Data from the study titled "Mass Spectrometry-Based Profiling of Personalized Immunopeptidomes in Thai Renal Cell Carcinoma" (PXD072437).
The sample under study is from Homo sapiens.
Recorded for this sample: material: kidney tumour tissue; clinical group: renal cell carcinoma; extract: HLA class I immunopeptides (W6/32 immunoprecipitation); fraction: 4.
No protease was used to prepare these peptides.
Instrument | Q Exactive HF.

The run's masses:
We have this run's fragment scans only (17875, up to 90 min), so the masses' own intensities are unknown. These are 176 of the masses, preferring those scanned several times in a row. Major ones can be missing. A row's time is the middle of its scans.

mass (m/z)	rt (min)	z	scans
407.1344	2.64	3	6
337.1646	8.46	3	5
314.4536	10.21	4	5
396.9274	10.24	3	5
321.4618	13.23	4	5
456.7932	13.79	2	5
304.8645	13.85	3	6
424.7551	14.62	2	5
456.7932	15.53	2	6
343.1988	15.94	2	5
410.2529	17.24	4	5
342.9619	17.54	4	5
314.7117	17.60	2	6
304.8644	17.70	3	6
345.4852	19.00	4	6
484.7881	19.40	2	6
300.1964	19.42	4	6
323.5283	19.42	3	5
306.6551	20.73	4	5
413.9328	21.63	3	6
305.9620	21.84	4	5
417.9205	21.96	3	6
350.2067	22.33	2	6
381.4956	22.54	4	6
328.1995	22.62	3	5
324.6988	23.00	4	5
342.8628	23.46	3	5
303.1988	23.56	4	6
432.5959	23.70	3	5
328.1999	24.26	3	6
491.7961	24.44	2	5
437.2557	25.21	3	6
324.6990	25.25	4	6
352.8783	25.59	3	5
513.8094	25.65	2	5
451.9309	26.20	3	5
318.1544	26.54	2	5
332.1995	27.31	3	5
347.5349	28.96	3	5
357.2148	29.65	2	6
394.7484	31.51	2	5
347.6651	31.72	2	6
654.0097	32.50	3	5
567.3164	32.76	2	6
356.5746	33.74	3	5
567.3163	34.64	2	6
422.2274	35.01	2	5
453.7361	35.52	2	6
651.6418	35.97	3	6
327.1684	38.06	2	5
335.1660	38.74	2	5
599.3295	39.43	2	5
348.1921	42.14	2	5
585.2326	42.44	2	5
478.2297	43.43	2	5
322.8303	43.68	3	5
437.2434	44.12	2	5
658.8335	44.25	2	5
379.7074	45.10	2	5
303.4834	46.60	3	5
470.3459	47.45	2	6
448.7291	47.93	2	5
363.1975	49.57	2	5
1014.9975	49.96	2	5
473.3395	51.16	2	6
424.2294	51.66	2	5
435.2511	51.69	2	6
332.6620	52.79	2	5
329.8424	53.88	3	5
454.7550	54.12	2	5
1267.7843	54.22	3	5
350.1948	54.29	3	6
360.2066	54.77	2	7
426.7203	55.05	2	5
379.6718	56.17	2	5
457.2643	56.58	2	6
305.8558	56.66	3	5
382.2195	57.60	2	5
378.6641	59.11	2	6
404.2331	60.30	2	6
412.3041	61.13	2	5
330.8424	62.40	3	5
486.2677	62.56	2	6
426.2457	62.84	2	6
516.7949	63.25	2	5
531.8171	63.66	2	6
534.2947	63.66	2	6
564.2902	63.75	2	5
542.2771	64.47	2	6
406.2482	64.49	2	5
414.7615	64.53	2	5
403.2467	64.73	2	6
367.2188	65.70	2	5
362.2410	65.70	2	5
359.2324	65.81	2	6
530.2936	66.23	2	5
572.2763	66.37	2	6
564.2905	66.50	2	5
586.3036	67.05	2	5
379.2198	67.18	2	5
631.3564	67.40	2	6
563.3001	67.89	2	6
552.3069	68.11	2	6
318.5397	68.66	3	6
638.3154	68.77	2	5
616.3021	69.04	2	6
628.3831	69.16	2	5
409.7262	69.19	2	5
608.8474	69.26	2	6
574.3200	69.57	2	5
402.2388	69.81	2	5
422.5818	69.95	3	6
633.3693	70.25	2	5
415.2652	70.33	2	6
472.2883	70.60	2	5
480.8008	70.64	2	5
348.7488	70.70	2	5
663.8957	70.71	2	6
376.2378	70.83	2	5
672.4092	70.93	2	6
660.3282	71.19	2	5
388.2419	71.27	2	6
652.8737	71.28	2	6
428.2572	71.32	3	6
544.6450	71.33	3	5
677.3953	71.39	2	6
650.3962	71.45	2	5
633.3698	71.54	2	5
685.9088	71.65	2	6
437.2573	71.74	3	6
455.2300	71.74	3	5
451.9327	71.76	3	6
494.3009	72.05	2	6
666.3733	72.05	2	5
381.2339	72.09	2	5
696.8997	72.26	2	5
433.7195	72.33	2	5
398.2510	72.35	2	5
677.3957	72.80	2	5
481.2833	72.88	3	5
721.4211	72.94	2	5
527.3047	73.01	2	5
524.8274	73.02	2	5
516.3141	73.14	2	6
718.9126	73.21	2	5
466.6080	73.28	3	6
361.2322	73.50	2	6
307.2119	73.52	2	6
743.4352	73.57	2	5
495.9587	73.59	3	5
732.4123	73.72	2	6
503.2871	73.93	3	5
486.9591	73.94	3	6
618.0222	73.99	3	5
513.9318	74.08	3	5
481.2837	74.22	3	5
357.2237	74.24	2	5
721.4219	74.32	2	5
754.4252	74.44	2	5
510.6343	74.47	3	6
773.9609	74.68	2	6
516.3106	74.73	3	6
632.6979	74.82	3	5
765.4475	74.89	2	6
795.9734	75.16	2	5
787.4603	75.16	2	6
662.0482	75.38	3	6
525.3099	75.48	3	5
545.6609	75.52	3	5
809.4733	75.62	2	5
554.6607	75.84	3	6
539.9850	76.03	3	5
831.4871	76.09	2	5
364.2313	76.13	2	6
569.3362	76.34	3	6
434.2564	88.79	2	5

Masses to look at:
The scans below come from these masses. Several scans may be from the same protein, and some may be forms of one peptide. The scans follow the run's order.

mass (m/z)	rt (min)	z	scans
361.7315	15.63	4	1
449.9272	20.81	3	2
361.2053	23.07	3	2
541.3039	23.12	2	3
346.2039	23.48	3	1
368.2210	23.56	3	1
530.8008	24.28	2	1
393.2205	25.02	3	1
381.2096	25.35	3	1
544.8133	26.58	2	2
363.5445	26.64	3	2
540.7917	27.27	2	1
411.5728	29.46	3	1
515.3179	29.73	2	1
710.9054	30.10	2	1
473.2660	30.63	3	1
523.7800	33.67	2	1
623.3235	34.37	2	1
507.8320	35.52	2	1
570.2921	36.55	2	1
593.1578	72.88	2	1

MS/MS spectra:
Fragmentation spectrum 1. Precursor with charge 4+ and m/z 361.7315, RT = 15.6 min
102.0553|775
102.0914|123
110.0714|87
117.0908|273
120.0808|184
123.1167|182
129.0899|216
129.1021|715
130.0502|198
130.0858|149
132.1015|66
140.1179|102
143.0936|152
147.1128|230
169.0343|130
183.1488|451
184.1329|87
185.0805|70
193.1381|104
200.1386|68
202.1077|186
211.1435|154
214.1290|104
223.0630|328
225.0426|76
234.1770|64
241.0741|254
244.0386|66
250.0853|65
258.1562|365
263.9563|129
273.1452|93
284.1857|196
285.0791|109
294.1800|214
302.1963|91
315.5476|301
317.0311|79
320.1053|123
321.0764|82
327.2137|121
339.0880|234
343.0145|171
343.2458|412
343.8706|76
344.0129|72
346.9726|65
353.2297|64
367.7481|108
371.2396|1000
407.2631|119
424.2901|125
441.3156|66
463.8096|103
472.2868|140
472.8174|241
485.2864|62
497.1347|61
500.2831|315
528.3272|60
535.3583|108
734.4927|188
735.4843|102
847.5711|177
Interpretation: RTLEPLAKKIFK
Reliability: 0.99
What each peak is:
102.0553|775 "immonium E"
102.0914|123 "?"
110.0714|87 "?"
117.0908|273 "?"
120.0808|184 "immonium F"
123.1167|182 "?"
129.0899|216 "?"
129.1021|715 "y1-H2O"
130.0502|198 "?"
130.0858|149 "y1-NH3"
132.1015|66 "?"
140.1179|102 "?"
143.0936|152 "?"
147.1128|230 "y1"
169.0343|130 "?"
183.1488|451 "?"
184.1329|87 "?"
185.0805|70 "?"
193.1381|104 "?"
200.1386|68 "?"
202.1077|186 "?"
211.1435|154 "?"
214.1290|104 "?"
223.0630|328 "?"
225.0426|76 "?"
234.1770|64 "?"
241.0741|254 "?"
244.0386|66 "?"
250.0853|65 "?"
258.1562|365 "b2"
263.9563|129 "?"
273.1452|93 "?"
284.1857|196 "?"
285.0791|109 "?"
294.1800|214 "y2"
302.1963|91 "?"
315.5476|301 "y8+++"
317.0311|79 "?"
320.1053|123 "?"
321.0764|82 "?"
327.2137|121 "?"
339.0880|234 "?"
343.0145|171 "?"
343.2458|412 "a3"
343.8706|76 "?"
344.0129|72 "?"
346.9726|65 "?"
353.2297|64 "b3-H2O"
367.7481|108 "y6++"
371.2396|1000 "b3"
407.2631|119 "y3"
424.2901|125 "y7++"
441.3156|66 "internal-LAKK"
463.8096|103 "?"
472.2868|140 "a4"
472.8174|241 "y8++"
485.2864|62 "?"
497.1347|61 "?"
500.2831|315 "b4"
528.3272|60 "y9-H2O++"
535.3583|108 "y4"
734.4927|188 "y6"
735.4843|102 "?"
847.5711|177 "y7"

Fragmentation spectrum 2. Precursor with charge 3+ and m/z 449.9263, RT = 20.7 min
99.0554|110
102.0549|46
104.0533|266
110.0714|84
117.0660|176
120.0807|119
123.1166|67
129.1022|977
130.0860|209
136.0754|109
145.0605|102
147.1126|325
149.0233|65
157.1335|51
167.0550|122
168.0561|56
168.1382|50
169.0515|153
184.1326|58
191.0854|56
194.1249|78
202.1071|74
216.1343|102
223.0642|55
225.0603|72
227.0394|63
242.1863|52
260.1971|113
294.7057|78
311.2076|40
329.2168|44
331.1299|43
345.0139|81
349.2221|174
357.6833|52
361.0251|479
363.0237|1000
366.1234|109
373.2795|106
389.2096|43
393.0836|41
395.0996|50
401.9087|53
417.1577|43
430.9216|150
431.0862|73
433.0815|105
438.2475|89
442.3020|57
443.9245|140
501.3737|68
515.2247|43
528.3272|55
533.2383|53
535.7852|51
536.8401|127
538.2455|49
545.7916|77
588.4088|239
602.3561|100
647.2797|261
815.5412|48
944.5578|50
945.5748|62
Interpretation: GSMKENISKLLK
Reliability: 0.99
What each peak is:
99.0554|110 "?"
102.0549|46 "immonium E"
104.0533|266 "immonium M"
110.0714|84 "?"
117.0660|176 "a2"
120.0807|119 "?"
123.1166|67 "?"
129.1022|977 "y1-H2O"
130.0860|209 "y1-NH3"
136.0754|109 "?"
145.0605|102 "b2"
147.1126|325 "y1"
149.0233|65 "?"
157.1335|51 "?"
167.0550|122 "?"
168.0561|56 "?"
168.1382|50 "?"
169.0515|153 "?"
184.1326|58 "?"
191.0854|56 "?"
194.1249|78 "?"
202.1071|74 "?"
216.1343|102 "?"
223.0642|55 "?"
225.0603|72 "?"
227.0394|63 "?"
242.1863|52 "y2-H2O"
260.1971|113 "y2"
294.7057|78 "y5++"
311.2076|40 "internal-ISK-H2O"
329.2168|44 "internal-ISK"
331.1299|43 "?"
345.0139|81 "?"
349.2221|174 "?"
357.6833|52 "?"
361.0251|479 "?"
363.0237|1000 "?"
366.1234|109 "?"
373.2795|106 "y3"
389.2096|43 "?"
393.0836|41 "?"
395.0996|50 "?"
401.9087|53 "y10+++"
417.1577|43 "?"
430.9216|150 "y11+++"
431.0862|73 "?"
433.0815|105 "?"
438.2475|89 "?"
442.3020|57 "internal-ISKL"
443.9245|140 "parent-H2O+++"
501.3737|68 "y4"
515.2247|43 "b5-H2O"
528.3272|55 "y9-NH3++"
533.2383|53 "b5"
535.7852|51 "b10-H2O++"
536.8401|127 "y9++"
538.2455|49 "?"
545.7916|77 "?"
588.4088|239 "y5"
602.3561|100 "y10++"
647.2797|261 "b6"
815.5412|48 "y7"
944.5578|50 "?"
945.5748|62 "?"

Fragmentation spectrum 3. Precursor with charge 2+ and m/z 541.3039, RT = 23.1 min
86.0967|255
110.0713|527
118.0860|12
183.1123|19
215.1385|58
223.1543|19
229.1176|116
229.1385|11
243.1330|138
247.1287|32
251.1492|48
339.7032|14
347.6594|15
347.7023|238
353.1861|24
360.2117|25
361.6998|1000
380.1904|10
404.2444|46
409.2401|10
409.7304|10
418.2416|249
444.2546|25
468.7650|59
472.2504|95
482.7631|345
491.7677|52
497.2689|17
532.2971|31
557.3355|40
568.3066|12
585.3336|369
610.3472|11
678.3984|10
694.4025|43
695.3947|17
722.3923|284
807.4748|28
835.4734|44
Interpretation: RVSELHLEV
Reliability: 0.98
What each peak is:
86.0967|255 "immonium L/I"
110.0713|527 "immonium H"
118.0860|12 "y1"
183.1123|19 "?"
215.1385|58 "internal-EL-CO"
223.1543|19 "internal-LH-CO"
229.1176|116 "y2-H2O"
229.1385|11 "?"
243.1330|138 "internal-EL"
247.1287|32 "y2"
251.1492|48 "internal-LH"
339.7032|14 "?"
347.6594|15 "?"
347.7023|238 "?"
353.1861|24 "b6-NH3++"
360.2117|25 "y3"
361.6998|1000 "b6++"
380.1904|10 "internal-ELH"
404.2444|46 "?"
409.2401|10 "b7-H2O++"
409.7304|10 "b7-NH3++"
418.2416|249 "b7++"
444.2546|25 "a4"
468.7650|59 "?"
472.2504|95 "b4"
482.7631|345 "b8++"
491.7677|52 "?"
497.2689|17 "y4"
532.2971|31 "parent-H2O++"
557.3355|40 "a5"
568.3066|12 "b5-NH3"
585.3336|369 "b5"
610.3472|11 "?"
678.3984|10 "?"
694.4025|43 "a6"
695.3947|17 "?"
722.3923|284 "b6"
807.4748|28 "?"
835.4734|44 "b7"

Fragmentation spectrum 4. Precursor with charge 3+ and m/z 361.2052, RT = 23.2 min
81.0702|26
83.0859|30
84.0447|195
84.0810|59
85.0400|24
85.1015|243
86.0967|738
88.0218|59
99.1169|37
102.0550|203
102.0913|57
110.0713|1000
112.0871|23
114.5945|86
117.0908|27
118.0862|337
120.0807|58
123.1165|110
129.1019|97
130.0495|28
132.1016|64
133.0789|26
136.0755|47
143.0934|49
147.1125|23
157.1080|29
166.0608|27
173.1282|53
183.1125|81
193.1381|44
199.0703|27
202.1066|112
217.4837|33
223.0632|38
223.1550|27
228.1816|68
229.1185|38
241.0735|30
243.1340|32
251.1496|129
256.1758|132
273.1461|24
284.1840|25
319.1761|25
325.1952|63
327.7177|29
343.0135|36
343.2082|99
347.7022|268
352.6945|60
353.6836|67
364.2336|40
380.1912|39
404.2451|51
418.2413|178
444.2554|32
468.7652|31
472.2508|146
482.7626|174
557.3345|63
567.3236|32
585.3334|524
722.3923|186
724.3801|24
Same neutral mass as scan 3, at another charge and at about the same time. The peaks in common include that scan's b4, b5, b6, b7++, b8++ and y1.
Interpretation: RVSELHLEV
Reliability: 0.99
What each peak is:
81.0702|26 "?"
83.0859|30 "?"
84.0447|195 "immonium E-H2O"
84.0810|59 "?"
85.0400|24 "?"
85.1015|243 "?"
86.0967|738 "immonium L/I"
88.0218|59 "?"
99.1169|37 "?"
102.0550|203 "immonium E"
102.0913|57 "?"
110.0713|1000 "immonium H"
112.0871|23 "immonium R-NH3"
114.5945|86 "?"
117.0908|27 "?"
118.0862|337 "y1"
120.0807|58 "b2-NH3++"
123.1165|110 "?"
129.1019|97 "?"
130.0495|28 "?"
132.1016|64 "?"
133.0789|26 "?"
136.0755|47 "?"
143.0934|49 "?"
147.1125|23 "?"
157.1080|29 "?"
166.0608|27 "?"
173.1282|53 "?"
183.1125|81 "?"
193.1381|44 "?"
199.0703|27 "?"
202.1066|112 "?"
217.4837|33 "?"
223.0632|38 "?"
223.1550|27 "internal-LH-CO"
228.1816|68 "a2"
229.1185|38 "y2-H2O"
241.0735|30 "?"
243.1340|32 "internal-EL"
251.1496|129 "internal-LH"
256.1758|132 "b2"
273.1461|24 "?"
284.1840|25 "?"
319.1761|25 "?"
325.1952|63 "b3-H2O"
327.7177|29 "?"
343.0135|36 "?"
343.2082|99 "b3"
347.7022|268 "?"
352.6945|60 "b6-H2O++"
353.6836|67 "?"
364.2336|40 "internal-LHL"
380.1912|39 "internal-ELH"
404.2451|51 "?"
418.2413|178 "b7++"
444.2554|32 "a4"
468.7652|31 "?"
472.2508|146 "b4"
482.7626|174 "b8++"
557.3345|63 "a5"
567.3236|32 "b5-H2O"
585.3334|524 "b5"
722.3923|186 "b6"
724.3801|24 "?"

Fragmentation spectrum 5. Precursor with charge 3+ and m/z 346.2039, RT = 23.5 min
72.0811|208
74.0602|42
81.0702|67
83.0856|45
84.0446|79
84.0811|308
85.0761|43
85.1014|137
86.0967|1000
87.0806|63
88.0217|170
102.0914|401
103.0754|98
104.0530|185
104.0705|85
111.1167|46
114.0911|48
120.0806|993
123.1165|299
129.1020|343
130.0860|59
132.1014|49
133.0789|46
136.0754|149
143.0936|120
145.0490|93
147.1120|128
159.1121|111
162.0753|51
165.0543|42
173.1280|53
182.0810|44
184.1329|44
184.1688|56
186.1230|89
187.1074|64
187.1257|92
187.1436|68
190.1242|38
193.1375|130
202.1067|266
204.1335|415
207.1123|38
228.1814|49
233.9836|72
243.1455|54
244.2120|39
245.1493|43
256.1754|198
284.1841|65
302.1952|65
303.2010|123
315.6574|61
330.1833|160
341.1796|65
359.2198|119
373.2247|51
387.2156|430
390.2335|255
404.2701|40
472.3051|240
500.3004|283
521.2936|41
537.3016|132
Interpretation: RVMIFSVGK
Reliability: 0.99
What each peak is:
72.0811|208 "immonium V"
74.0602|42 "y1++"
81.0702|67 "?"
83.0856|45 "?"
84.0446|79 "?"
84.0811|308 "immonium K-NH3"
85.0761|43 "?"
85.1014|137 "?"
86.0967|1000 "immonium L/I"
87.0806|63 "?"
88.0217|170 "?"
102.0914|401 "?"
103.0754|98 "?"
104.0530|185 "immonium M"
104.0705|85 "?"
111.1167|46 "?"
114.0911|48 "?"
120.0806|993 "b2-NH3++"
123.1165|299 "?"
129.1020|343 "y1-H2O"
130.0860|59 "y1-NH3"
132.1014|49 "?"
133.0789|46 "?"
136.0754|149 "?"
143.0936|120 "?"
145.0490|93 "?"
147.1120|128 "y1"
159.1121|111 "?"
162.0753|51 "?"
165.0543|42 "?"
173.1280|53 "?"
182.0810|44 "?"
184.1329|44 "?"
184.1688|56 "?"
186.1230|89 "y2-H2O"
187.1074|64 "y2-NH3"
187.1257|92 "?"
187.1436|68 "?"
190.1242|38 "?"
193.1375|130 "?"
202.1067|266 "?"
204.1335|415 "y2"
207.1123|38 "?"
228.1814|49 "a2"
233.9836|72 "?"
243.1455|54 "?"
244.2120|39 "?"
245.1493|43 "?"
256.1754|198 "b2"
284.1841|65 "?"
302.1952|65 "?"
303.2010|123 "y3"
315.6574|61 "?"
330.1833|160 "?"
341.1796|65 "?"
359.2198|119 "a3"
373.2247|51 "?"
387.2156|430 "b3"
390.2335|255 "y4"
404.2701|40 "?"
472.3051|240 "a4"
500.3004|283 "b4"
521.2936|41 "?"
537.3016|132 "y5"

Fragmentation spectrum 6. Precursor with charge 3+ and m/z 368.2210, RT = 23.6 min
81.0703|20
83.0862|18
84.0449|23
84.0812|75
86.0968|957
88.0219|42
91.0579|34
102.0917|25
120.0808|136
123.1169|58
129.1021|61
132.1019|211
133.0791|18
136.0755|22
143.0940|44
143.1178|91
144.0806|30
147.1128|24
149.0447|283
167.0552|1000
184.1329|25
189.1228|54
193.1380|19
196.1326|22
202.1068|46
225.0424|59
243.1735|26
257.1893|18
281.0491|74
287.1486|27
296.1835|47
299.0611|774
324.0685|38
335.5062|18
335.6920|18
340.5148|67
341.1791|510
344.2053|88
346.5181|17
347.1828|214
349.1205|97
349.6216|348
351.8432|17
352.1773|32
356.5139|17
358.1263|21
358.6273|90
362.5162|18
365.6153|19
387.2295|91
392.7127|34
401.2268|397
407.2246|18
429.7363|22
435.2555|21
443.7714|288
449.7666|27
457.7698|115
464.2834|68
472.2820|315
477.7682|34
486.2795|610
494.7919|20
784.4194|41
Interpretation: FRNIRNLGI
Reliability: 0.95
What each peak is:
81.0703|20 "?"
83.0862|18 "?"
84.0449|23 "?"
84.0812|75 "?"
86.0968|957 "immonium L/I"
88.0219|42 "?"
91.0579|34 "?"
102.0917|25 "?"
120.0808|136 "immonium F"
123.1169|58 "?"
129.1021|61 "?"
132.1019|211 "y1"
133.0791|18 "?"
136.0755|22 "?"
143.0940|44 "?"
143.1178|91 "?"
144.0806|30 "b2-NH3++"
147.1128|24 "?"
149.0447|283 "?"
167.0552|1000 "?"
184.1329|25 "?"
189.1228|54 "y2"
193.1380|19 "?"
196.1326|22 "?"
202.1068|46 "?"
225.0424|59 "?"
243.1735|26 "?"
257.1893|18 "?"
281.0491|74 "?"
287.1486|27 "b2-NH3"
296.1835|47 "?"
299.0611|774 "?"
324.0685|38 "?"
335.5062|18 "?"
335.6920|18 "b5-NH3++"
340.5148|67 "?"
341.1791|510 "?"
344.2053|88 "b5++"
346.5181|17 "?"
347.1828|214 "?"
349.1205|97 "?"
349.6216|348 "?"
351.8432|17 "?"
352.1773|32 "?"
356.5139|17 "?"
358.1263|21 "?"
358.6273|90 "?"
362.5162|18 "?"
365.6153|19 "?"
387.2295|91 "?"
392.7127|34 "b6-NH3++"
401.2268|397 "b6++"
407.2246|18 "?"
429.7363|22 "?"
435.2555|21 "?"
443.7714|288 "?"
449.7666|27 "?"
457.7698|115 "b7++"
464.2834|68 "?"
472.2820|315 "?"
477.7682|34 "b8-NH3++"
486.2795|610 "b8++"
494.7919|20 "?"
784.4194|41 "b6-NH3"

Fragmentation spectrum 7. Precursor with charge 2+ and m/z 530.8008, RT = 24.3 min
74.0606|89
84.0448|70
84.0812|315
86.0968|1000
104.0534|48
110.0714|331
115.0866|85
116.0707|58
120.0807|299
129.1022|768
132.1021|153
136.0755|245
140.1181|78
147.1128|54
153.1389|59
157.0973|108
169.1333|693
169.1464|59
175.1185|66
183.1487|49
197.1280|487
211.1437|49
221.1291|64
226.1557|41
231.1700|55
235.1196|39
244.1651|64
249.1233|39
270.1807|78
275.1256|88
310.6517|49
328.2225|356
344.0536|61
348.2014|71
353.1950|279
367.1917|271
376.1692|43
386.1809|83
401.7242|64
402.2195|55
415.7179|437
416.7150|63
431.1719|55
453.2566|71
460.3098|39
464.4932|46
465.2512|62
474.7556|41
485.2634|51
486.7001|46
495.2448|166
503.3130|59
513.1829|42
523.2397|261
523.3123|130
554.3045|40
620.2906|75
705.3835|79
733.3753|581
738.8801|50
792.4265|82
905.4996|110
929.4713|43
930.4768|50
Interpretation: FTHHPLPVL
Reliability: 0.98
What each peak is:
74.0606|89 "immonium T"
84.0448|70 "?"
84.0812|315 "?"
86.0968|1000 "immonium L/I"
104.0534|48 "?"
110.0714|331 "immonium H"
115.0866|85 "?"
116.0707|58 "?"
120.0807|299 "immonium F"
129.1022|768 "?"
132.1021|153 "y1"
136.0755|245 "?"
140.1181|78 "?"
147.1128|54 "?"
153.1389|59 "?"
157.0973|108 "?"
169.1333|693 "internal-PV-CO"
169.1464|59 "?"
175.1185|66 "?"
183.1487|49 "internal-PL-CO"
197.1280|487 "internal-PV"
211.1437|49 "internal-PL"
221.1291|64 "a2"
226.1557|41 "?"
231.1700|55 "y2"
235.1196|39 "internal-HP"
244.1651|64 "?"
249.1233|39 "b2"
270.1807|78 "?"
275.1256|88 "internal-HH"
310.6517|49 "b5++"
328.2225|356 "y3"
344.0536|61 "?"
348.2014|71 "internal-HPL"
353.1950|279 "?"
367.1917|271 "b6++"
376.1692|43 "internal-THH"
386.1809|83 "b3"
401.7242|64 "?"
402.2195|55 "?"
415.7179|437 "b7++"
416.7150|63 "?"
431.1719|55 "?"
453.2566|71 "?"
460.3098|39 "?"
464.4932|46 "?"
465.2512|62 "b8++"
474.7556|41 "?"
485.2634|51 "internal-HHPL"
486.7001|46 "?"
495.2448|166 "a4"
503.3130|59 "?"
513.1829|42 "?"
523.2397|261 "b4"
523.3123|130 "?"
554.3045|40 "?"
620.2906|75 "b5"
705.3835|79 "a6"
733.3753|581 "b6"
738.8801|50 "?"
792.4265|82 "?"
905.4996|110 "?"
929.4713|43 "?"
930.4768|50 "?"

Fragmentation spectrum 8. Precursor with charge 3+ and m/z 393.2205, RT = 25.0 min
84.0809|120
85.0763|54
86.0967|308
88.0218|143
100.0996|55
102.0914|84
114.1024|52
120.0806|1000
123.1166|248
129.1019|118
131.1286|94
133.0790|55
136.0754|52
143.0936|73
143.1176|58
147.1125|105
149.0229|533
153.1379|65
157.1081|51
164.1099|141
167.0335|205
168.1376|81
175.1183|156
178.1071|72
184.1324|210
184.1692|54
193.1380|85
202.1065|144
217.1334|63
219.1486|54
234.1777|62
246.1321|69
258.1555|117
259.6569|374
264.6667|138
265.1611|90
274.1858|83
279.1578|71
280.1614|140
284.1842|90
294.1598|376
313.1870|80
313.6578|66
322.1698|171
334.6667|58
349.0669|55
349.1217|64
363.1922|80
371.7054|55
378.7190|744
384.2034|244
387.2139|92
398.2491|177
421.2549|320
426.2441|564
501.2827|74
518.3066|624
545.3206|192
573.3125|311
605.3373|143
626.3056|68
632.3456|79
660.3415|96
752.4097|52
Interpretation: RTPAFSPFVR
Reliability: 0.99
What each peak is:
84.0809|120 "?"
85.0763|54 "?"
86.0967|308 "?"
88.0218|143 "?"
100.0996|55 "?"
102.0914|84 "?"
114.1024|52 "?"
120.0806|1000 "immonium F"
123.1166|248 "?"
129.1019|118 "?"
131.1286|94 "?"
133.0790|55 "?"
136.0754|52 "?"
143.0936|73 "?"
143.1176|58 "?"
147.1125|105 "?"
149.0229|533 "?"
153.1379|65 "?"
157.1081|51 "y1-H2O"
164.1099|141 "?"
167.0335|205 "?"
168.1376|81 "?"
175.1183|156 "y1"
178.1071|72 "b3++"
184.1324|210 "?"
184.1692|54 "?"
193.1380|85 "?"
202.1065|144 "?"
217.1334|63 "?"
219.1486|54 "?"
234.1777|62 "?"
246.1321|69 "?"
258.1555|117 "b2"
259.6569|374 "y4++"
264.6667|138 "?"
265.1611|90 "?"
274.1858|83 "y2"
279.1578|71 "?"
280.1614|140 "?"
284.1842|90 "?"
294.1598|376 "?"
313.1870|80 "?"
313.6578|66 "?"
322.1698|171 "?"
334.6667|58 "?"
349.0669|55 "?"
349.1217|64 "?"
363.1922|80 "?"
371.7054|55 "?"
378.7190|744 "?"
384.2034|244 "?"
387.2139|92 "parent-H2O+++"
398.2491|177 "a4"
421.2549|320 "y3"
426.2441|564 "b4"
501.2827|74 "y4-NH3"
518.3066|624 "y4"
545.3206|192 "a5"
573.3125|311 "b5"
605.3373|143 "y5"
626.3056|68 "?"
632.3456|79 "a6"
660.3415|96 "b6"
752.4097|52 "y6"

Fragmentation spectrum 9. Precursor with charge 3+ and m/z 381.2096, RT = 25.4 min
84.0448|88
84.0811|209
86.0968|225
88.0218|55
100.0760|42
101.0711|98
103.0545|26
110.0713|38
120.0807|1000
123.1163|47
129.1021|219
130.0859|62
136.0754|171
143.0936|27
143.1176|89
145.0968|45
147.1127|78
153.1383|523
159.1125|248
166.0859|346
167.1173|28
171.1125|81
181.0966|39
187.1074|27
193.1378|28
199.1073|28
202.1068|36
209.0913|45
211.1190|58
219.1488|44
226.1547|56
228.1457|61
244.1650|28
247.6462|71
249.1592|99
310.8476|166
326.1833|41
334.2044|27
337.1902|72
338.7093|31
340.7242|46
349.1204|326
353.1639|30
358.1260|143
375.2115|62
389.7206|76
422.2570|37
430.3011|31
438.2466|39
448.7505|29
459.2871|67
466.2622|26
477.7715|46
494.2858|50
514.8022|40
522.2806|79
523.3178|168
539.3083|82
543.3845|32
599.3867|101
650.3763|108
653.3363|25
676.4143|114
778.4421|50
Interpretation: ARFFKQPTF
Reliability: 0.99
What each peak is:
84.0448|88 "immonium Q-NH3"
84.0811|209 "immonium K-NH3"
86.0968|225 "?"
88.0218|55 "?"
100.0760|42 "?"
101.0711|98 "immonium Q"
103.0545|26 "?"
110.0713|38 "?"
120.0807|1000 "immonium F"
123.1163|47 "?"
129.1021|219 "?"
130.0859|62 "?"
136.0754|171 "?"
143.0936|27 "?"
143.1176|89 "?"
145.0968|45 "?"
147.1127|78 "?"
153.1383|523 "?"
159.1125|248 "?"
166.0859|346 "y1"
167.1173|28 "?"
171.1125|81 "?"
181.0966|39 "?"
187.1074|27 "?"
193.1378|28 "?"
199.1073|28 "?"
202.1068|36 "?"
209.0913|45 "?"
211.1190|58 "b2-NH3"
219.1488|44 "?"
226.1547|56 "?"
228.1457|61 "b2"
244.1650|28 "?"
247.6462|71 "?"
249.1592|99 "?"
310.8476|166 "?"
326.1833|41 "?"
334.2044|27 "?"
337.1902|72 "?"
338.7093|31 "?"
340.7242|46 "?"
349.1204|326 "?"
353.1639|30 "?"
358.1260|143 "?"
375.2115|62 "b3"
389.7206|76 "b6++"
422.2570|37 "?"
430.3011|31 "?"
438.2466|39 "b7++"
448.7505|29 "?"
459.2871|67 "?"
466.2622|26 "?"
477.7715|46 "?"
494.2858|50 "a4"
514.8022|40 "?"
522.2806|79 "b4"
523.3178|168 "?"
539.3083|82 "?"
543.3845|32 "?"
599.3867|101 "?"
650.3763|108 "b5"
653.3363|25 "?"
676.4143|114 "?"
778.4421|50 "?"

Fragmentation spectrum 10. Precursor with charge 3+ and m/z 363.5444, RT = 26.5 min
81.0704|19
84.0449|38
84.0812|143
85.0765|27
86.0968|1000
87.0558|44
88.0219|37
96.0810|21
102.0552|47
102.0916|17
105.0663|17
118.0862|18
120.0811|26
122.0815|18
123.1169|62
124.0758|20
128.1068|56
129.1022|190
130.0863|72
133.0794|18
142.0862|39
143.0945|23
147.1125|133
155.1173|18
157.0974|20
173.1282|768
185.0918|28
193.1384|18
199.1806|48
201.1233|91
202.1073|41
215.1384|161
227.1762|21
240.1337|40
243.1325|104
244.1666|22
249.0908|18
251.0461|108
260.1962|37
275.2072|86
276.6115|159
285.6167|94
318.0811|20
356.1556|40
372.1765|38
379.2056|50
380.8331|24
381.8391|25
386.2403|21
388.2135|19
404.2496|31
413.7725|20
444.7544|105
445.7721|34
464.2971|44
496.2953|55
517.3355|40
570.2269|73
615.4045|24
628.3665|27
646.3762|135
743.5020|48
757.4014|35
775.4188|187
Interpretation: SIIEELEKK
Reliability: 0.99
What each peak is:
81.0704|19 "?"
84.0449|38 "immonium E-H2O"
84.0812|143 "immonium K-NH3"
85.0765|27 "?"
86.0968|1000 "immonium L/I"
87.0558|44 "?"
88.0219|37 "?"
96.0810|21 "?"
102.0552|47 "immonium E"
102.0916|17 "?"
105.0663|17 "?"
118.0862|18 "?"
120.0811|26 "?"
122.0815|18 "?"
123.1169|62 "?"
124.0758|20 "?"
128.1068|56 "?"
129.1022|190 "y1-H2O"
130.0863|72 "y1-NH3"
133.0794|18 "?"
142.0862|39 "?"
143.0945|23 "?"
147.1125|133 "y1"
155.1173|18 "?"
157.0974|20 "?"
173.1282|768 "a2"
185.0918|28 "?"
193.1384|18 "?"
199.1806|48 "internal-II-CO"
201.1233|91 "b2"
202.1073|41 "?"
215.1384|161 "internal-IE-CO"
227.1762|21 "internal-II"
240.1337|40 "?"
243.1325|104 "internal-IE"
244.1666|22 "?"
249.0908|18 "?"
251.0461|108 "?"
260.1962|37 "?"
275.2072|86 "y2"
276.6115|159 "?"
285.6167|94 "?"
318.0811|20 "?"
356.1556|40 "?"
372.1765|38 "internal-IEE"
379.2056|50 "y6-H2O++"
380.8331|24 "?"
381.8391|25 "?"
386.2403|21 "y3-H2O"
388.2135|19 "y6++"
404.2496|31 "y3"
413.7725|20 "?"
444.7544|105 "y7++"
445.7721|34 "?"
464.2971|44 "?"
496.2953|55 "?"
517.3355|40 "y4"
570.2269|73 "?"
615.4045|24 "?"
628.3665|27 "y5-H2O"
646.3762|135 "y5"
743.5020|48 "?"
757.4014|35 "y6-H2O"
775.4188|187 "y6"

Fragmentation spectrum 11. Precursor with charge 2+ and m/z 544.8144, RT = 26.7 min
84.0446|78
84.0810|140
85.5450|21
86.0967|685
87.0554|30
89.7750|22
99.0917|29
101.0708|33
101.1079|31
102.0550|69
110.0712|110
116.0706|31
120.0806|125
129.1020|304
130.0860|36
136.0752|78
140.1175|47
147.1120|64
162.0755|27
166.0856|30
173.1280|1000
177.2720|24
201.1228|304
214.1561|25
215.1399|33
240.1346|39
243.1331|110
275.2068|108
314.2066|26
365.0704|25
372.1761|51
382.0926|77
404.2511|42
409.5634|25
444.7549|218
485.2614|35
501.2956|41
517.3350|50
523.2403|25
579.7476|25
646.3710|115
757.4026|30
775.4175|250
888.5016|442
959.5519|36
Same neutral mass as scan 10, at another charge and at about the same time. Shared peaks include scan 10's b2, y1, y2, y3, y4, y5, y6 and y7++.
Interpretation: SIIEELEKK
Reliability: 0.99
What each peak is:
84.0446|78 "immonium E-H2O"
84.0810|140 "immonium K-NH3"
85.5450|21 "?"
86.0967|685 "immonium L/I"
87.0554|30 "?"
89.7750|22 "?"
99.0917|29 "?"
101.0708|33 "?"
101.1079|31 "immonium K"
102.0550|69 "immonium E"
110.0712|110 "?"
116.0706|31 "?"
120.0806|125 "?"
129.1020|304 "y1-H2O"
130.0860|36 "y1-NH3"
136.0752|78 "?"
140.1175|47 "?"
147.1120|64 "y1"
162.0755|27 "?"
166.0856|30 "?"
173.1280|1000 "a2"
177.2720|24 "?"
201.1228|304 "b2"
214.1561|25 "?"
215.1399|33 "internal-IE-CO"
240.1346|39 "?"
243.1331|110 "internal-IE"
275.2068|108 "y2"
314.2066|26 "b3"
365.0704|25 "?"
372.1761|51 "internal-IEE"
382.0926|77 "?"
404.2511|42 "y3"
409.5634|25 "?"
444.7549|218 "y7++"
485.2614|35 "internal-IIEE"
501.2956|41 "y8++"
517.3350|50 "y4"
523.2403|25 "?"
579.7476|25 "?"
646.3710|115 "y5"
757.4026|30 "y6-H2O"
775.4175|250 "y6"
888.5016|442 "y7"
959.5519|36 "?"

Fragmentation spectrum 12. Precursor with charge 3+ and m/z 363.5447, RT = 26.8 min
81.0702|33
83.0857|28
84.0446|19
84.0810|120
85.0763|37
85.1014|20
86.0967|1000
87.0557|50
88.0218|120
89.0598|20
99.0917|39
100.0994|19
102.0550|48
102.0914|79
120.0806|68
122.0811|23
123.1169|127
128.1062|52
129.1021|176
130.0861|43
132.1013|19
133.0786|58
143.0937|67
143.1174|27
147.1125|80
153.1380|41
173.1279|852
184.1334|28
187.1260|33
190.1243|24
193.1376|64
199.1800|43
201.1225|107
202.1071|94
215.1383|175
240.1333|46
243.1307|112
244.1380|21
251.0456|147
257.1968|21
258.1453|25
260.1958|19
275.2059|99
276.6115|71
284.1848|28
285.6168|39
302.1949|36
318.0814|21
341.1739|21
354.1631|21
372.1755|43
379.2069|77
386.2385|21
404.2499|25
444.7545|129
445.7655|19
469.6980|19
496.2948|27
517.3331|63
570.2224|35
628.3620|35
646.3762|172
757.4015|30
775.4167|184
Same precursor as scan 10 and at about the same time. Shared peaks include scan 10's b2, y1, y2, y3, y4, y5, y6 and y7++.
Interpretation: SIIEELEKK
Reliability: 0.99
What each peak is:
81.0702|33 "?"
83.0857|28 "?"
84.0446|19 "immonium E-H2O"
84.0810|120 "immonium K-NH3"
85.0763|37 "?"
85.1014|20 "?"
86.0967|1000 "immonium L/I"
87.0557|50 "?"
88.0218|120 "?"
89.0598|20 "?"
99.0917|39 "?"
100.0994|19 "?"
102.0550|48 "immonium E"
102.0914|79 "?"
120.0806|68 "?"
122.0811|23 "?"
123.1169|127 "?"
128.1062|52 "?"
129.1021|176 "y1-H2O"
130.0861|43 "y1-NH3"
132.1013|19 "?"
133.0786|58 "?"
143.0937|67 "?"
143.1174|27 "?"
147.1125|80 "y1"
153.1380|41 "?"
173.1279|852 "a2"
184.1334|28 "?"
187.1260|33 "?"
190.1243|24 "?"
193.1376|64 "?"
199.1800|43 "?"
201.1225|107 "b2"
202.1071|94 "?"
215.1383|175 "?"
240.1333|46 "internal-EK-H2O"
243.1307|112 "?"
244.1380|21 "?"
251.0456|147 "?"
257.1968|21 "y2-H2O"
258.1453|25 "internal-EK"
260.1958|19 "?"
275.2059|99 "y2"
276.6115|71 "?"
284.1848|28 "?"
285.6168|39 "?"
302.1949|36 "?"
318.0814|21 "?"
341.1739|21 "?"
354.1631|21 "internal-IEE-H2O"
372.1755|43 "internal-IEE"
379.2069|77 "y6-H2O++"
386.2385|21 "y3-H2O"
404.2499|25 "y3"
444.7545|129 "y7++"
445.7655|19 "?"
469.6980|19 "?"
496.2948|27 "?"
517.3331|63 "y4"
570.2224|35 "?"
628.3620|35 "y5-H2O"
646.3762|172 "y5"
757.4015|30 "y6-H2O"
775.4167|184 "y6"

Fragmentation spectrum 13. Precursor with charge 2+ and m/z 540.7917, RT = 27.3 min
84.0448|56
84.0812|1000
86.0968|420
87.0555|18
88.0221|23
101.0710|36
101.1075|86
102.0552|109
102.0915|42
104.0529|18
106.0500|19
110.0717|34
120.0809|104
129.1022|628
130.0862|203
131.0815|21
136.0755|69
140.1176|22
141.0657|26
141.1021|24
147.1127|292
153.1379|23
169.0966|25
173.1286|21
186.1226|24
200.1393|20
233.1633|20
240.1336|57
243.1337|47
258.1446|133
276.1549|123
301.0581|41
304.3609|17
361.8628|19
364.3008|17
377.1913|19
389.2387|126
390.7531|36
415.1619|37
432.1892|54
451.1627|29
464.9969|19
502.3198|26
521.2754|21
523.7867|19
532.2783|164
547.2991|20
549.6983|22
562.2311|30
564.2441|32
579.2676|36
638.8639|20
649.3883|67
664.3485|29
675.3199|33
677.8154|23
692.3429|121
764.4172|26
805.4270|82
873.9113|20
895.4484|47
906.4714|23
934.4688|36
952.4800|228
Interpretation: KGMDFILEK
Reliability: 0.99
What each peak is:
84.0448|56 "immonium E-H2O"
84.0812|1000 "immonium K-NH3"
86.0968|420 "immonium L/I"
87.0555|18 "?"
88.0221|23 "?"
101.0710|36 "?"
101.1075|86 "a1"
102.0552|109 "immonium E"
102.0915|42 "?"
104.0529|18 "immonium M"
106.0500|19 "?"
110.0717|34 "?"
120.0809|104 "immonium F"
129.1022|628 "y1-H2O"
130.0862|203 "y1-NH3"
131.0815|21 "?"
136.0755|69 "?"
140.1176|22 "?"
141.0657|26 "?"
141.1021|24 "?"
147.1127|292 "y1"
153.1379|23 "?"
169.0966|25 "b2-NH3"
173.1286|21 "?"
186.1226|24 "b2"
200.1393|20 "?"
233.1633|20 "?"
240.1336|57 "?"
243.1337|47 "internal-LE"
258.1446|133 "y2-H2O"
276.1549|123 "y2"
301.0581|41 "?"
304.3609|17 "?"
361.8628|19 "?"
364.3008|17 "?"
377.1913|19 "?"
389.2387|126 "y3"
390.7531|36 "?"
415.1619|37 "b4-NH3"
432.1892|54 "b4"
451.1627|29 "internal-GMDF"
464.9969|19 "?"
502.3198|26 "y4"
521.2754|21 "?"
523.7867|19 "?"
532.2783|164 "parent-NH3++"
547.2991|20 "?"
549.6983|22 "?"
562.2311|30 "b5-NH3"
564.2441|32 "?"
579.2676|36 "?"
638.8639|20 "?"
649.3883|67 "y5"
664.3485|29 "a6"
675.3199|33 "b6-NH3"
677.8154|23 "?"
692.3429|121 "b6"
764.4172|26 "y6"
805.4270|82 "b7"
873.9113|20 "?"
895.4484|47 "?"
906.4714|23 "a8"
934.4688|36 "b8"
952.4800|228 "y8"

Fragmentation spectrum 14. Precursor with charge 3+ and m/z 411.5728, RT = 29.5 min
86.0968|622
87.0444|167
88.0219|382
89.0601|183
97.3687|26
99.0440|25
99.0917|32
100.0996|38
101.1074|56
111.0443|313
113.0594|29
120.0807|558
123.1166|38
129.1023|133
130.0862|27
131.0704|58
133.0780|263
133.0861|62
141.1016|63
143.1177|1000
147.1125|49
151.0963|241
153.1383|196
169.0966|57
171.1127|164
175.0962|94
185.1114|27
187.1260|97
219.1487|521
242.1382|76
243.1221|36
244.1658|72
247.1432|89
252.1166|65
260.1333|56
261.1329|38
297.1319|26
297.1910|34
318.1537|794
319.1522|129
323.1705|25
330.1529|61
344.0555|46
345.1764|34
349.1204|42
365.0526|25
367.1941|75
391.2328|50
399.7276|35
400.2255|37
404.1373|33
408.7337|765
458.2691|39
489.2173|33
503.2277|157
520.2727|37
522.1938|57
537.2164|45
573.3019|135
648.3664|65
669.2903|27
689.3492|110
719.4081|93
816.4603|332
Interpretation: GLFVPAKEFPK
Reliability: 0.99
What each peak is:
86.0968|622 "immonium L/I"
87.0444|167 "?"
88.0219|382 "?"
89.0601|183 "?"
97.3687|26 "?"
99.0440|25 "?"
99.0917|32 "?"
100.0996|38 "?"
101.1074|56 "immonium K"
111.0443|313 "?"
113.0594|29 "?"
120.0807|558 "immonium F"
123.1166|38 "?"
129.1023|133 "y1-H2O"
130.0862|27 "y1-NH3"
131.0704|58 "?"
133.0780|263 "?"
133.0861|62 "?"
141.1016|63 "internal-PA-CO"
143.1177|1000 "a2"
147.1125|49 "y1"
151.0963|241 "?"
153.1383|196 "?"
169.0966|57 "internal-PA"
171.1127|164 "b2"
175.0962|94 "?"
185.1114|27 "?"
187.1260|97 "?"
219.1487|521 "internal-FV-CO"
242.1382|76 "?"
243.1221|36 "?"
244.1658|72 "y2"
247.1432|89 "internal-FV"
252.1166|65 "?"
260.1333|56 "?"
261.1329|38 "?"
297.1319|26 "?"
297.1910|34 "internal-PAK"
318.1537|794 "?"
319.1522|129 "?"
323.1705|25 "?"
330.1529|61 "?"
344.0555|46 "?"
345.1764|34 "?"
349.1204|42 "?"
365.0526|25 "?"
367.1941|75 "?"
391.2328|50 "y3"
399.7276|35 "y7-H2O++"
400.2255|37 "y7-H2O++ 13C"
404.1373|33 "?"
408.7337|765 "y7++"
458.2691|39 "y8++"
489.2173|33 "?"
503.2277|157 "?"
520.2727|37 "y4"
522.1938|57 "?"
537.2164|45 "?"
573.3019|135 "internal-PAKEF"
648.3664|65 "y5"
669.2903|27 "?"
689.3492|110 "?"
719.4081|93 "y6"
816.4603|332 "y7"

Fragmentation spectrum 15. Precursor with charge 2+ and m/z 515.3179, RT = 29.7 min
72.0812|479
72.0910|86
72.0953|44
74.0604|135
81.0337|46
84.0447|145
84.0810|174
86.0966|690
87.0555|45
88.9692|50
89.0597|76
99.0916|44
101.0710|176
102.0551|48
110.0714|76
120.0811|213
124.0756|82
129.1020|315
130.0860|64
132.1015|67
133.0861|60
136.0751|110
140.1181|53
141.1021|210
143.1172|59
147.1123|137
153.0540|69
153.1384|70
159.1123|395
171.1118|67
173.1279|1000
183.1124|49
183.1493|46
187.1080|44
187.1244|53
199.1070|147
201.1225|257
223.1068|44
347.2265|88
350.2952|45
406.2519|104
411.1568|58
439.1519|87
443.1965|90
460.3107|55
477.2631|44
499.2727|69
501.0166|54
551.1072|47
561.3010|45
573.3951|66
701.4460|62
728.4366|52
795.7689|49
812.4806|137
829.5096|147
Interpretation: TVQQLLLSK
Reliability: 0.95
What each peak is:
72.0812|479 "immonium V"
72.0910|86 "?"
72.0953|44 "?"
74.0604|135 "a1"
81.0337|46 "?"
84.0447|145 "immonium Q-NH3"
84.0810|174 "immonium K-NH3"
86.0966|690 "immonium L/I"
87.0555|45 "?"
88.9692|50 "?"
89.0597|76 "?"
99.0916|44 "?"
101.0710|176 "immonium Q"
102.0551|48 "?"
110.0714|76 "?"
120.0811|213 "?"
124.0756|82 "?"
129.1020|315 "y1-H2O"
130.0860|64 "y1-NH3"
132.1015|67 "?"
133.0861|60 "?"
136.0751|110 "?"
140.1181|53 "?"
141.1021|210 "?"
143.1172|59 "?"
147.1123|137 "y1"
153.0540|69 "?"
153.1384|70 "?"
159.1123|395 "?"
171.1118|67 "?"
173.1279|1000 "a2"
183.1124|49 "b2-H2O"
183.1493|46 "?"
187.1080|44 "?"
187.1244|53 "?"
199.1070|147 "?"
201.1225|257 "b2"
223.1068|44 "?"
347.2265|88 "y3"
350.2952|45 "?"
406.2519|104 "y7-H2O++"
411.1568|58 "?"
439.1519|87 "?"
443.1965|90 "?"
460.3107|55 "y4"
477.2631|44 "?"
499.2727|69 "?"
501.0166|54 "?"
551.1072|47 "?"
561.3010|45 "?"
573.3951|66 "y5"
701.4460|62 "y6"
728.4366|52 "?"
795.7689|49 "?"
812.4806|137 "y7-NH3"
829.5096|147 "y7"

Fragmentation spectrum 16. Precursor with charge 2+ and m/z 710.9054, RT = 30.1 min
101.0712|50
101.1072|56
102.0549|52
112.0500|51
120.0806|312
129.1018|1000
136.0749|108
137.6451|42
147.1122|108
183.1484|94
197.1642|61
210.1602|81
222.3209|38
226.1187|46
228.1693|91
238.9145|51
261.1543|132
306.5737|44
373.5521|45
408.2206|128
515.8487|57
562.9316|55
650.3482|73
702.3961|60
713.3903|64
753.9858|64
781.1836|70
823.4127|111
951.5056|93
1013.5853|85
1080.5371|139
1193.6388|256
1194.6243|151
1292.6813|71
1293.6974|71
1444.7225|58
Interpretation: KVLETTVEIFNK
Reliability: 0.99
What each peak is:
101.0712|50 "?"
101.1072|56 "a1"
102.0549|52 "immonium E"
112.0500|51 "?"
120.0806|312 "immonium F"
129.1018|1000 "y1-H2O"
136.0749|108 "?"
137.6451|42 "?"
147.1122|108 "y1"
183.1484|94 "?"
197.1642|61 "?"
210.1602|81 "b2-H2O"
222.3209|38 "?"
226.1187|46 "?"
228.1693|91 "b2"
238.9145|51 "?"
261.1543|132 "y2"
306.5737|44 "?"
373.5521|45 "?"
408.2206|128 "y3"
515.8487|57 "?"
562.9316|55 "?"
650.3482|73 "y5"
702.3961|60 "parent-NH3++"
713.3903|64 "?"
753.9858|64 "?"
781.1836|70 "?"
823.4127|111 "?"
951.5056|93 "y8"
1013.5853|85 "b9"
1080.5371|139 "y9"
1193.6388|256 "y10"
1194.6243|151 "?"
1292.6813|71 "y11"
1293.6974|71 "?"
1444.7225|58 "?"

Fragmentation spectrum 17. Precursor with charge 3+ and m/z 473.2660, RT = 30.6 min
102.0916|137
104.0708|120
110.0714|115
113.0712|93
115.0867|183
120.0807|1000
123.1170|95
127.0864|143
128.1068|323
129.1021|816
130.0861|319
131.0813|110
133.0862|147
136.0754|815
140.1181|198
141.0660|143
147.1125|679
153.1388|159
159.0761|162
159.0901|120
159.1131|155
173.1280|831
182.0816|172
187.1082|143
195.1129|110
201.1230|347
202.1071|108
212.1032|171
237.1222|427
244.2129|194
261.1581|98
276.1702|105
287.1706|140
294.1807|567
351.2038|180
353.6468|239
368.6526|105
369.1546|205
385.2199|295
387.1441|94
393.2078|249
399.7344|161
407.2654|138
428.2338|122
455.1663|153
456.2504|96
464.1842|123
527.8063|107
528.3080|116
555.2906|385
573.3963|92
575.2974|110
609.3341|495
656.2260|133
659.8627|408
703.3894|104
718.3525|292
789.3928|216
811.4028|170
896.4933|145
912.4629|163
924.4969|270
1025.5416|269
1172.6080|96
Interpretation: VTYTNRYIIFK
Reliability: 0.99
What each peak is:
102.0916|137 "?"
104.0708|120 "?"
110.0714|115 "?"
113.0712|93 "?"
115.0867|183 "?"
120.0807|1000 "immonium F"
123.1170|95 "?"
127.0864|143 "?"
128.1068|323 "?"
129.1021|816 "y1-H2O"
130.0861|319 "y1-NH3"
131.0813|110 "?"
133.0862|147 "?"
136.0754|815 "immonium Y"
140.1181|198 "?"
141.0660|143 "?"
147.1125|679 "y1"
153.1388|159 "?"
159.0761|162 "?"
159.0901|120 "?"
159.1131|155 "?"
173.1280|831 "a2"
182.0816|172 "?"
187.1082|143 "?"
195.1129|110 "?"
201.1230|347 "b2"
202.1071|108 "?"
212.1032|171 "?"
237.1222|427 "?"
244.2129|194 "?"
261.1581|98 "?"
276.1702|105 "y2-H2O"
287.1706|140 "?"
294.1807|567 "y2"
351.2038|180 "?"
353.6468|239 "?"
368.6526|105 "?"
369.1546|205 "?"
385.2199|295 "?"
387.1441|94 "?"
393.2078|249 "?"
399.7344|161 "?"
407.2654|138 "y3"
428.2338|122 "?"
455.1663|153 "?"
456.2504|96 "?"
464.1842|123 "?"
527.8063|107 "y8++"
528.3080|116 "y8++ 13C"
555.2906|385 "?"
573.3963|92 "?"
575.2974|110 "?"
609.3341|495 "y9++"
656.2260|133 "?"
659.8627|408 "y10++"
703.3894|104 "?"
718.3525|292 "b6-NH3"
789.3928|216 "?"
811.4028|170 "?"
896.4933|145 "?"
912.4629|163 "?"
924.4969|270 "?"
1025.5416|269 "?"
1172.6080|96 "?"

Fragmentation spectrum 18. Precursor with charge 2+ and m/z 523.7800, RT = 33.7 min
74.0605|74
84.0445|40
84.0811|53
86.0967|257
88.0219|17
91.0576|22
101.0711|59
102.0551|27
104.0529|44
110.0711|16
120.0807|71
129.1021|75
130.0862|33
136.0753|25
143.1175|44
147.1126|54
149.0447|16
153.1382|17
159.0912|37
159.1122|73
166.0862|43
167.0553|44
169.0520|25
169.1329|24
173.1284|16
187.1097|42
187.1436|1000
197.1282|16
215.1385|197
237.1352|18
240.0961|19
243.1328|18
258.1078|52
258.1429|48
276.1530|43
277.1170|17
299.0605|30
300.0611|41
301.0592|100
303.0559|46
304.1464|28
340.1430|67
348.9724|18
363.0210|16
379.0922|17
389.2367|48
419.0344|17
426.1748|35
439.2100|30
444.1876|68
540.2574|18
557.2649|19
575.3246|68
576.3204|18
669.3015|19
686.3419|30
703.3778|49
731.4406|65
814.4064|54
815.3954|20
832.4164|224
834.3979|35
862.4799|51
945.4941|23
Interpretation: TLEQWIEK
Reliability: 0.99
What each peak is:
74.0605|74 "a1"
84.0445|40 "immonium E-H2O"
84.0811|53 "immonium K-NH3"
86.0967|257 "immonium L/I"
88.0219|17 "?"
91.0576|22 "?"
101.0711|59 "immonium Q"
102.0551|27 "immonium E"
104.0529|44 "?"
110.0711|16 "?"
120.0807|71 "?"
129.1021|75 "y1-H2O"
130.0862|33 "y1-NH3"
136.0753|25 "?"
143.1175|44 "?"
147.1126|54 "y1"
149.0447|16 "?"
153.1382|17 "?"
159.0912|37 "immonium W"
159.1122|73 "?"
166.0862|43 "?"
167.0553|44 "?"
169.0520|25 "?"
169.1329|24 "?"
173.1284|16 "?"
187.1097|42 "?"
187.1436|1000 "a2"
197.1282|16 "b2-H2O"
215.1385|197 "b2"
237.1352|18 "?"
240.0961|19 "internal-EQ-H2O"
243.1328|18 "internal-LE"
258.1078|52 "internal-EQ"
258.1429|48 "y2-H2O"
276.1530|43 "y2"
277.1170|17 "?"
299.0605|30 "?"
300.0611|41 "?"
301.0592|100 "?"
303.0559|46 "?"
304.1464|28 "?"
340.1430|67 "?"
348.9724|18 "?"
363.0210|16 "?"
379.0922|17 "?"
389.2367|48 "y3"
419.0344|17 "?"
426.1748|35 "internal-EQW-H2O"
439.2100|30 "?"
444.1876|68 "internal-EQW"
540.2574|18 "?"
557.2649|19 "?"
575.3246|68 "y4"
576.3204|18 "?"
669.3015|19 "?"
686.3419|30 "y5-NH3"
703.3778|49 "y5"
731.4406|65 "?"
814.4064|54 "y6-H2O"
815.3954|20 "y6-NH3"
832.4164|224 "y6"
834.3979|35 "?"
862.4799|51 "?"
945.4941|23 "y7"

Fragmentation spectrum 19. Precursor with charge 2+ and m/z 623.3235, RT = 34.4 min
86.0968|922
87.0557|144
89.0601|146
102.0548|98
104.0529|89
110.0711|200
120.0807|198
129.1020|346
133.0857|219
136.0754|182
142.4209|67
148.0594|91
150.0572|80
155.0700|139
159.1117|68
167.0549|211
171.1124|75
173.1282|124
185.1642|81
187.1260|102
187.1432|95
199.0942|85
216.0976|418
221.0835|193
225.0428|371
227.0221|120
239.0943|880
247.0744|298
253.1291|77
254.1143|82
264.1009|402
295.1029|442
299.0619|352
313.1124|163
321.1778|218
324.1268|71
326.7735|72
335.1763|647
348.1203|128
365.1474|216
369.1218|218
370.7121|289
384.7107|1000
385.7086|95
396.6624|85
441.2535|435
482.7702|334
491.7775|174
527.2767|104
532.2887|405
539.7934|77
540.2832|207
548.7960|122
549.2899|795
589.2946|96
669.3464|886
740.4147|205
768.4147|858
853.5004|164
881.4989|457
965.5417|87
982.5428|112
Interpretation: IRFDHVITNM
Reliability: 0.98
What each peak is:
86.0968|922 "immonium L/I"
87.0557|144 "immonium N"
89.0601|146 "?"
102.0548|98 "?"
104.0529|89 "immonium M"
110.0711|200 "immonium H"
120.0807|198 "immonium F"
129.1020|346 "?"
133.0857|219 "?"
136.0754|182 "?"
142.4209|67 "?"
148.0594|91 "?"
150.0572|80 "y1"
155.0700|139 "?"
159.1117|68 "?"
167.0549|211 "?"
171.1124|75 "?"
173.1282|124 "?"
185.1642|81 "?"
187.1260|102 "?"
187.1432|95 "?"
199.0942|85 "?"
216.0976|418 "internal-TN"
221.0835|193 "?"
225.0428|371 "?"
227.0221|120 "?"
239.0943|880 "?"
247.0744|298 "y2-NH3"
253.1291|77 "?"
254.1143|82 "?"
264.1009|402 "y2"
295.1029|442 "?"
299.0619|352 "?"
313.1124|163 "?"
321.1778|218 "?"
324.1268|71 "?"
326.7735|72 "?"
335.1763|647 "b5++"
348.1203|128 "y3-NH3"
365.1474|216 "y3"
369.1218|218 "?"
370.7121|289 "?"
384.7107|1000 "b6++"
385.7086|95 "?"
396.6624|85 "?"
441.2535|435 "b7++"
482.7702|334 "b8-H2O++"
491.7775|174 "b8++"
527.2767|104 "?"
532.2887|405 "b4"
539.7934|77 "b9-H2O++"
540.2832|207 "b9-NH3++"
548.7960|122 "b9++"
549.2899|795 "?"
589.2946|96 "?"
669.3464|886 "b5"
740.4147|205 "a6"
768.4147|858 "b6"
853.5004|164 "a7"
881.4989|457 "b7"
965.5417|87 "?"
982.5428|112 "b8"

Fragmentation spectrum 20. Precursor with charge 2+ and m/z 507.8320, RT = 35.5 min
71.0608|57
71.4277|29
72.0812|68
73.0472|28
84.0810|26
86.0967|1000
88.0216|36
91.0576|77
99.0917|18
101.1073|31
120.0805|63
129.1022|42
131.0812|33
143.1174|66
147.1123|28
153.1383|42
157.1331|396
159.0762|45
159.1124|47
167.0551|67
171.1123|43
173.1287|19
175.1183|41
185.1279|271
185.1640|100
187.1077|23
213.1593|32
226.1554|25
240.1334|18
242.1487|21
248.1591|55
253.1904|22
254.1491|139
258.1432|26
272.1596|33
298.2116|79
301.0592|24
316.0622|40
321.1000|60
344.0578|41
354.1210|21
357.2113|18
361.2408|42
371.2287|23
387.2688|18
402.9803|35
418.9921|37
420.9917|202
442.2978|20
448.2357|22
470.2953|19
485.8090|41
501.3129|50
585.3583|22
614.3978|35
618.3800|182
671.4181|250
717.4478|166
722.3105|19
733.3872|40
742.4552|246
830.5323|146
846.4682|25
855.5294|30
Interpretation: AIIVGSIITK
Reliability: 0.98
What each peak is:
71.0608|57 "?"
71.4277|29 "?"
72.0812|68 "immonium V"
73.0472|28 "?"
84.0810|26 "immonium K-NH3"
86.0967|1000 "immonium L/I"
88.0216|36 "?"
91.0576|77 "?"
99.0917|18 "?"
101.1073|31 "immonium K"
120.0805|63 "?"
129.1022|42 "y1-H2O"
131.0812|33 "?"
143.1174|66 "?"
147.1123|28 "y1"
153.1383|42 "?"
157.1331|396 "a2"
159.0762|45 "?"
159.1124|47 "?"
167.0551|67 "?"
171.1123|43 "?"
173.1287|19 "?"
175.1183|41 "?"
185.1279|271 "b2"
185.1640|100 "internal-IV-CO"
187.1077|23 "?"
213.1593|32 "internal-IV"
226.1554|25 "?"
240.1334|18 "internal-GSI-H2O"
242.1487|21 "?"
248.1591|55 "y2"
253.1904|22 "?"
254.1491|139 "?"
258.1432|26 "internal-GSI"
272.1596|33 "?"
298.2116|79 "b3"
301.0592|24 "?"
316.0622|40 "?"
321.1000|60 "?"
344.0578|41 "?"
354.1210|21 "?"
357.2113|18 "internal-IVGS"
361.2408|42 "y3"
371.2287|23 "internal-GSII"
387.2688|18 "?"
402.9803|35 "?"
418.9921|37 "?"
420.9917|202 "?"
442.2978|20 "?"
448.2357|22 "?"
470.2953|19 "?"
485.8090|41 "?"
501.3129|50 "?"
585.3583|22 "?"
614.3978|35 "?"
618.3800|182 "y6"
671.4181|250 "?"
717.4478|166 "y7"
722.3105|19 "?"
733.3872|40 "?"
742.4552|246 "?"
830.5323|146 "y8"
846.4682|25 "?"
855.5294|30 "?"

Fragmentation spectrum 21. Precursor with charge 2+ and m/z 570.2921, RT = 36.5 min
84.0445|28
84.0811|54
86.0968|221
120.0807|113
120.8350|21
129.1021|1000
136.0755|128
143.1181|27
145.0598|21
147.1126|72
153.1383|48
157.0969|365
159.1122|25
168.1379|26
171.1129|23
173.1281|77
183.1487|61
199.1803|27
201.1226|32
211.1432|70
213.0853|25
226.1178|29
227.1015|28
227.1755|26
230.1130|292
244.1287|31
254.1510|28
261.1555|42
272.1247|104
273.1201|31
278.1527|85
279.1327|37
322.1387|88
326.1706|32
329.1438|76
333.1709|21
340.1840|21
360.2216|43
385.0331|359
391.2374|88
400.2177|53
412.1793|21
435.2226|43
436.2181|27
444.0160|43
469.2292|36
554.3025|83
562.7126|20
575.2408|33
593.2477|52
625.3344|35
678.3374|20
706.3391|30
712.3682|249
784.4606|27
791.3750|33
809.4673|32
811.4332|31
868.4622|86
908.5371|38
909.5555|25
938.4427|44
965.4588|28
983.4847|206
Interpretation: GVDGVSAYLMK
Reliability: 0.99
What each peak is:
84.0445|28 "?"
84.0811|54 "immonium K-NH3"
86.0968|221 "immonium L/I"
120.0807|113 "?"
120.8350|21 "?"
129.1021|1000 "a2"
136.0755|128 "immonium Y"
143.1181|27 "?"
145.0598|21 "?"
147.1126|72 "y1"
153.1383|48 "?"
157.0969|365 "b2"
159.1122|25 "?"
168.1379|26 "?"
171.1129|23 "?"
173.1281|77 "?"
183.1487|61 "?"
199.1803|27 "?"
201.1226|32 "?"
211.1432|70 "?"
213.0853|25 "?"
226.1178|29 "?"
227.1015|28 "?"
227.1755|26 "?"
230.1130|292 "?"
244.1287|31 "a3"
254.1510|28 "?"
261.1555|42 "?"
272.1247|104 "b3"
273.1201|31 "?"
278.1527|85 "y2"
279.1327|37 "?"
322.1387|88 "internal-SAY"
326.1706|32 "?"
329.1438|76 "b4"
333.1709|21 "?"
340.1840|21 "?"
360.2216|43 "?"
385.0331|359 "?"
391.2374|88 "y3"
400.2177|53 "?"
412.1793|21 "?"
435.2226|43 "internal-SAYL"
436.2181|27 "?"
444.0160|43 "?"
469.2292|36 "?"
554.3025|83 "y4"
562.7126|20 "?"
575.2408|33 "?"
593.2477|52 "?"
625.3344|35 "y5"
678.3374|20 "?"
706.3391|30 "?"
712.3682|249 "y6"
784.4606|27 "?"
791.3750|33 "?"
809.4673|32 "?"
811.4332|31 "y7"
868.4622|86 "y8"
908.5371|38 "?"
909.5555|25 "?"
938.4427|44 "?"
965.4588|28 "y9-H2O"
983.4847|206 "y9"

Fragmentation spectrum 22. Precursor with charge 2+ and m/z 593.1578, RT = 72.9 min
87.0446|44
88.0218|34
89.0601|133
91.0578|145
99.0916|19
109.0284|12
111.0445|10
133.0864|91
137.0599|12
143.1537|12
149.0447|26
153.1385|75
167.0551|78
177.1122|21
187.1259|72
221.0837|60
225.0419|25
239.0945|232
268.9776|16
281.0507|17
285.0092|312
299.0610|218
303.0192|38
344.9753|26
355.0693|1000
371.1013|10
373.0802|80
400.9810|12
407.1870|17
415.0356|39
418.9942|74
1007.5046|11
Interpretation: no confident match

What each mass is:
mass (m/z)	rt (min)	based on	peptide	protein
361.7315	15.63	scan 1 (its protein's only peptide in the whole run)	RTLEPLAKKIFK	CEBPZOS (rests on one peptide)
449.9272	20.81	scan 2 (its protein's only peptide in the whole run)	GSMKENISKLLK	EDC4 (rests on one peptide)
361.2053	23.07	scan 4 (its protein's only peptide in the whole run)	RVSELHLEV	PACSIN2 (rests on one peptide)
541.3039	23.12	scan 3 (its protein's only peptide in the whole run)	RVSELHLEV	PACSIN2 (rests on one peptide)
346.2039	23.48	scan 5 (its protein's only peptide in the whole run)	RVMIFSVGK	CYP1B1 (rests on one peptide)
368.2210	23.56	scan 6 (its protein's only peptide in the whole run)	FRNIRNLGI	TRMT1L (rests on one peptide)
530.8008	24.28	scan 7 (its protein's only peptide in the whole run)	FTHHPLPVL	NFIX (rests on one peptide)
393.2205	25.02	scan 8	RTPAFSPFVR	RAI1
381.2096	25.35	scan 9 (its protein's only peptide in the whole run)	ARFFKQPTF	PRKCA (or a close relative) (rests on one peptide)
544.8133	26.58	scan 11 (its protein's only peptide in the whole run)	SIIEELEKK	ANGPT2 (rests on one peptide)
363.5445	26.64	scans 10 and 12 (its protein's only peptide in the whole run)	SIIEELEKK	ANGPT2 (rests on one peptide)
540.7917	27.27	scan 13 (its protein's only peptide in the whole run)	KGMDFILEK	TAFAZZIN (rests on one peptide)
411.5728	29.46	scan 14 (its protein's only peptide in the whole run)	GLFVPAKEFPK	THNSL1 (rests on one peptide)
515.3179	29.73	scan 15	TVQQLLLSK	RAI1
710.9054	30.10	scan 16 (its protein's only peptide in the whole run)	KVLETTVEIFNK	VPS35 (rests on one peptide)
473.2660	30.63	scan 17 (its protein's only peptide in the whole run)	VTYTNRYIIFK	GMCL1 (rests on one peptide)
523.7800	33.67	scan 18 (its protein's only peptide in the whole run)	TLEQWIEK	EIF2AK2 (rests on one peptide)
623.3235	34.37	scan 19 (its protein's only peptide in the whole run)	IRFDHVITNM	C1QB (rests on one peptide)
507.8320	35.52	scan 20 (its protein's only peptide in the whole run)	AIIVGSIITK	BYSL (rests on one peptide)
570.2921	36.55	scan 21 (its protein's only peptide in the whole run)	GVDGVSAYLMK	SPIN4 (rests on one peptide)
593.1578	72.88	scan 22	not assigned	-

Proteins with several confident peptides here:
- Scans 8 and 15: 2 peptides of Retinoic acid-induced protein 1 (RAI1, Q7Z5J4). These scans cover residues 448-456 and 1591-1600 of its 1906 residues.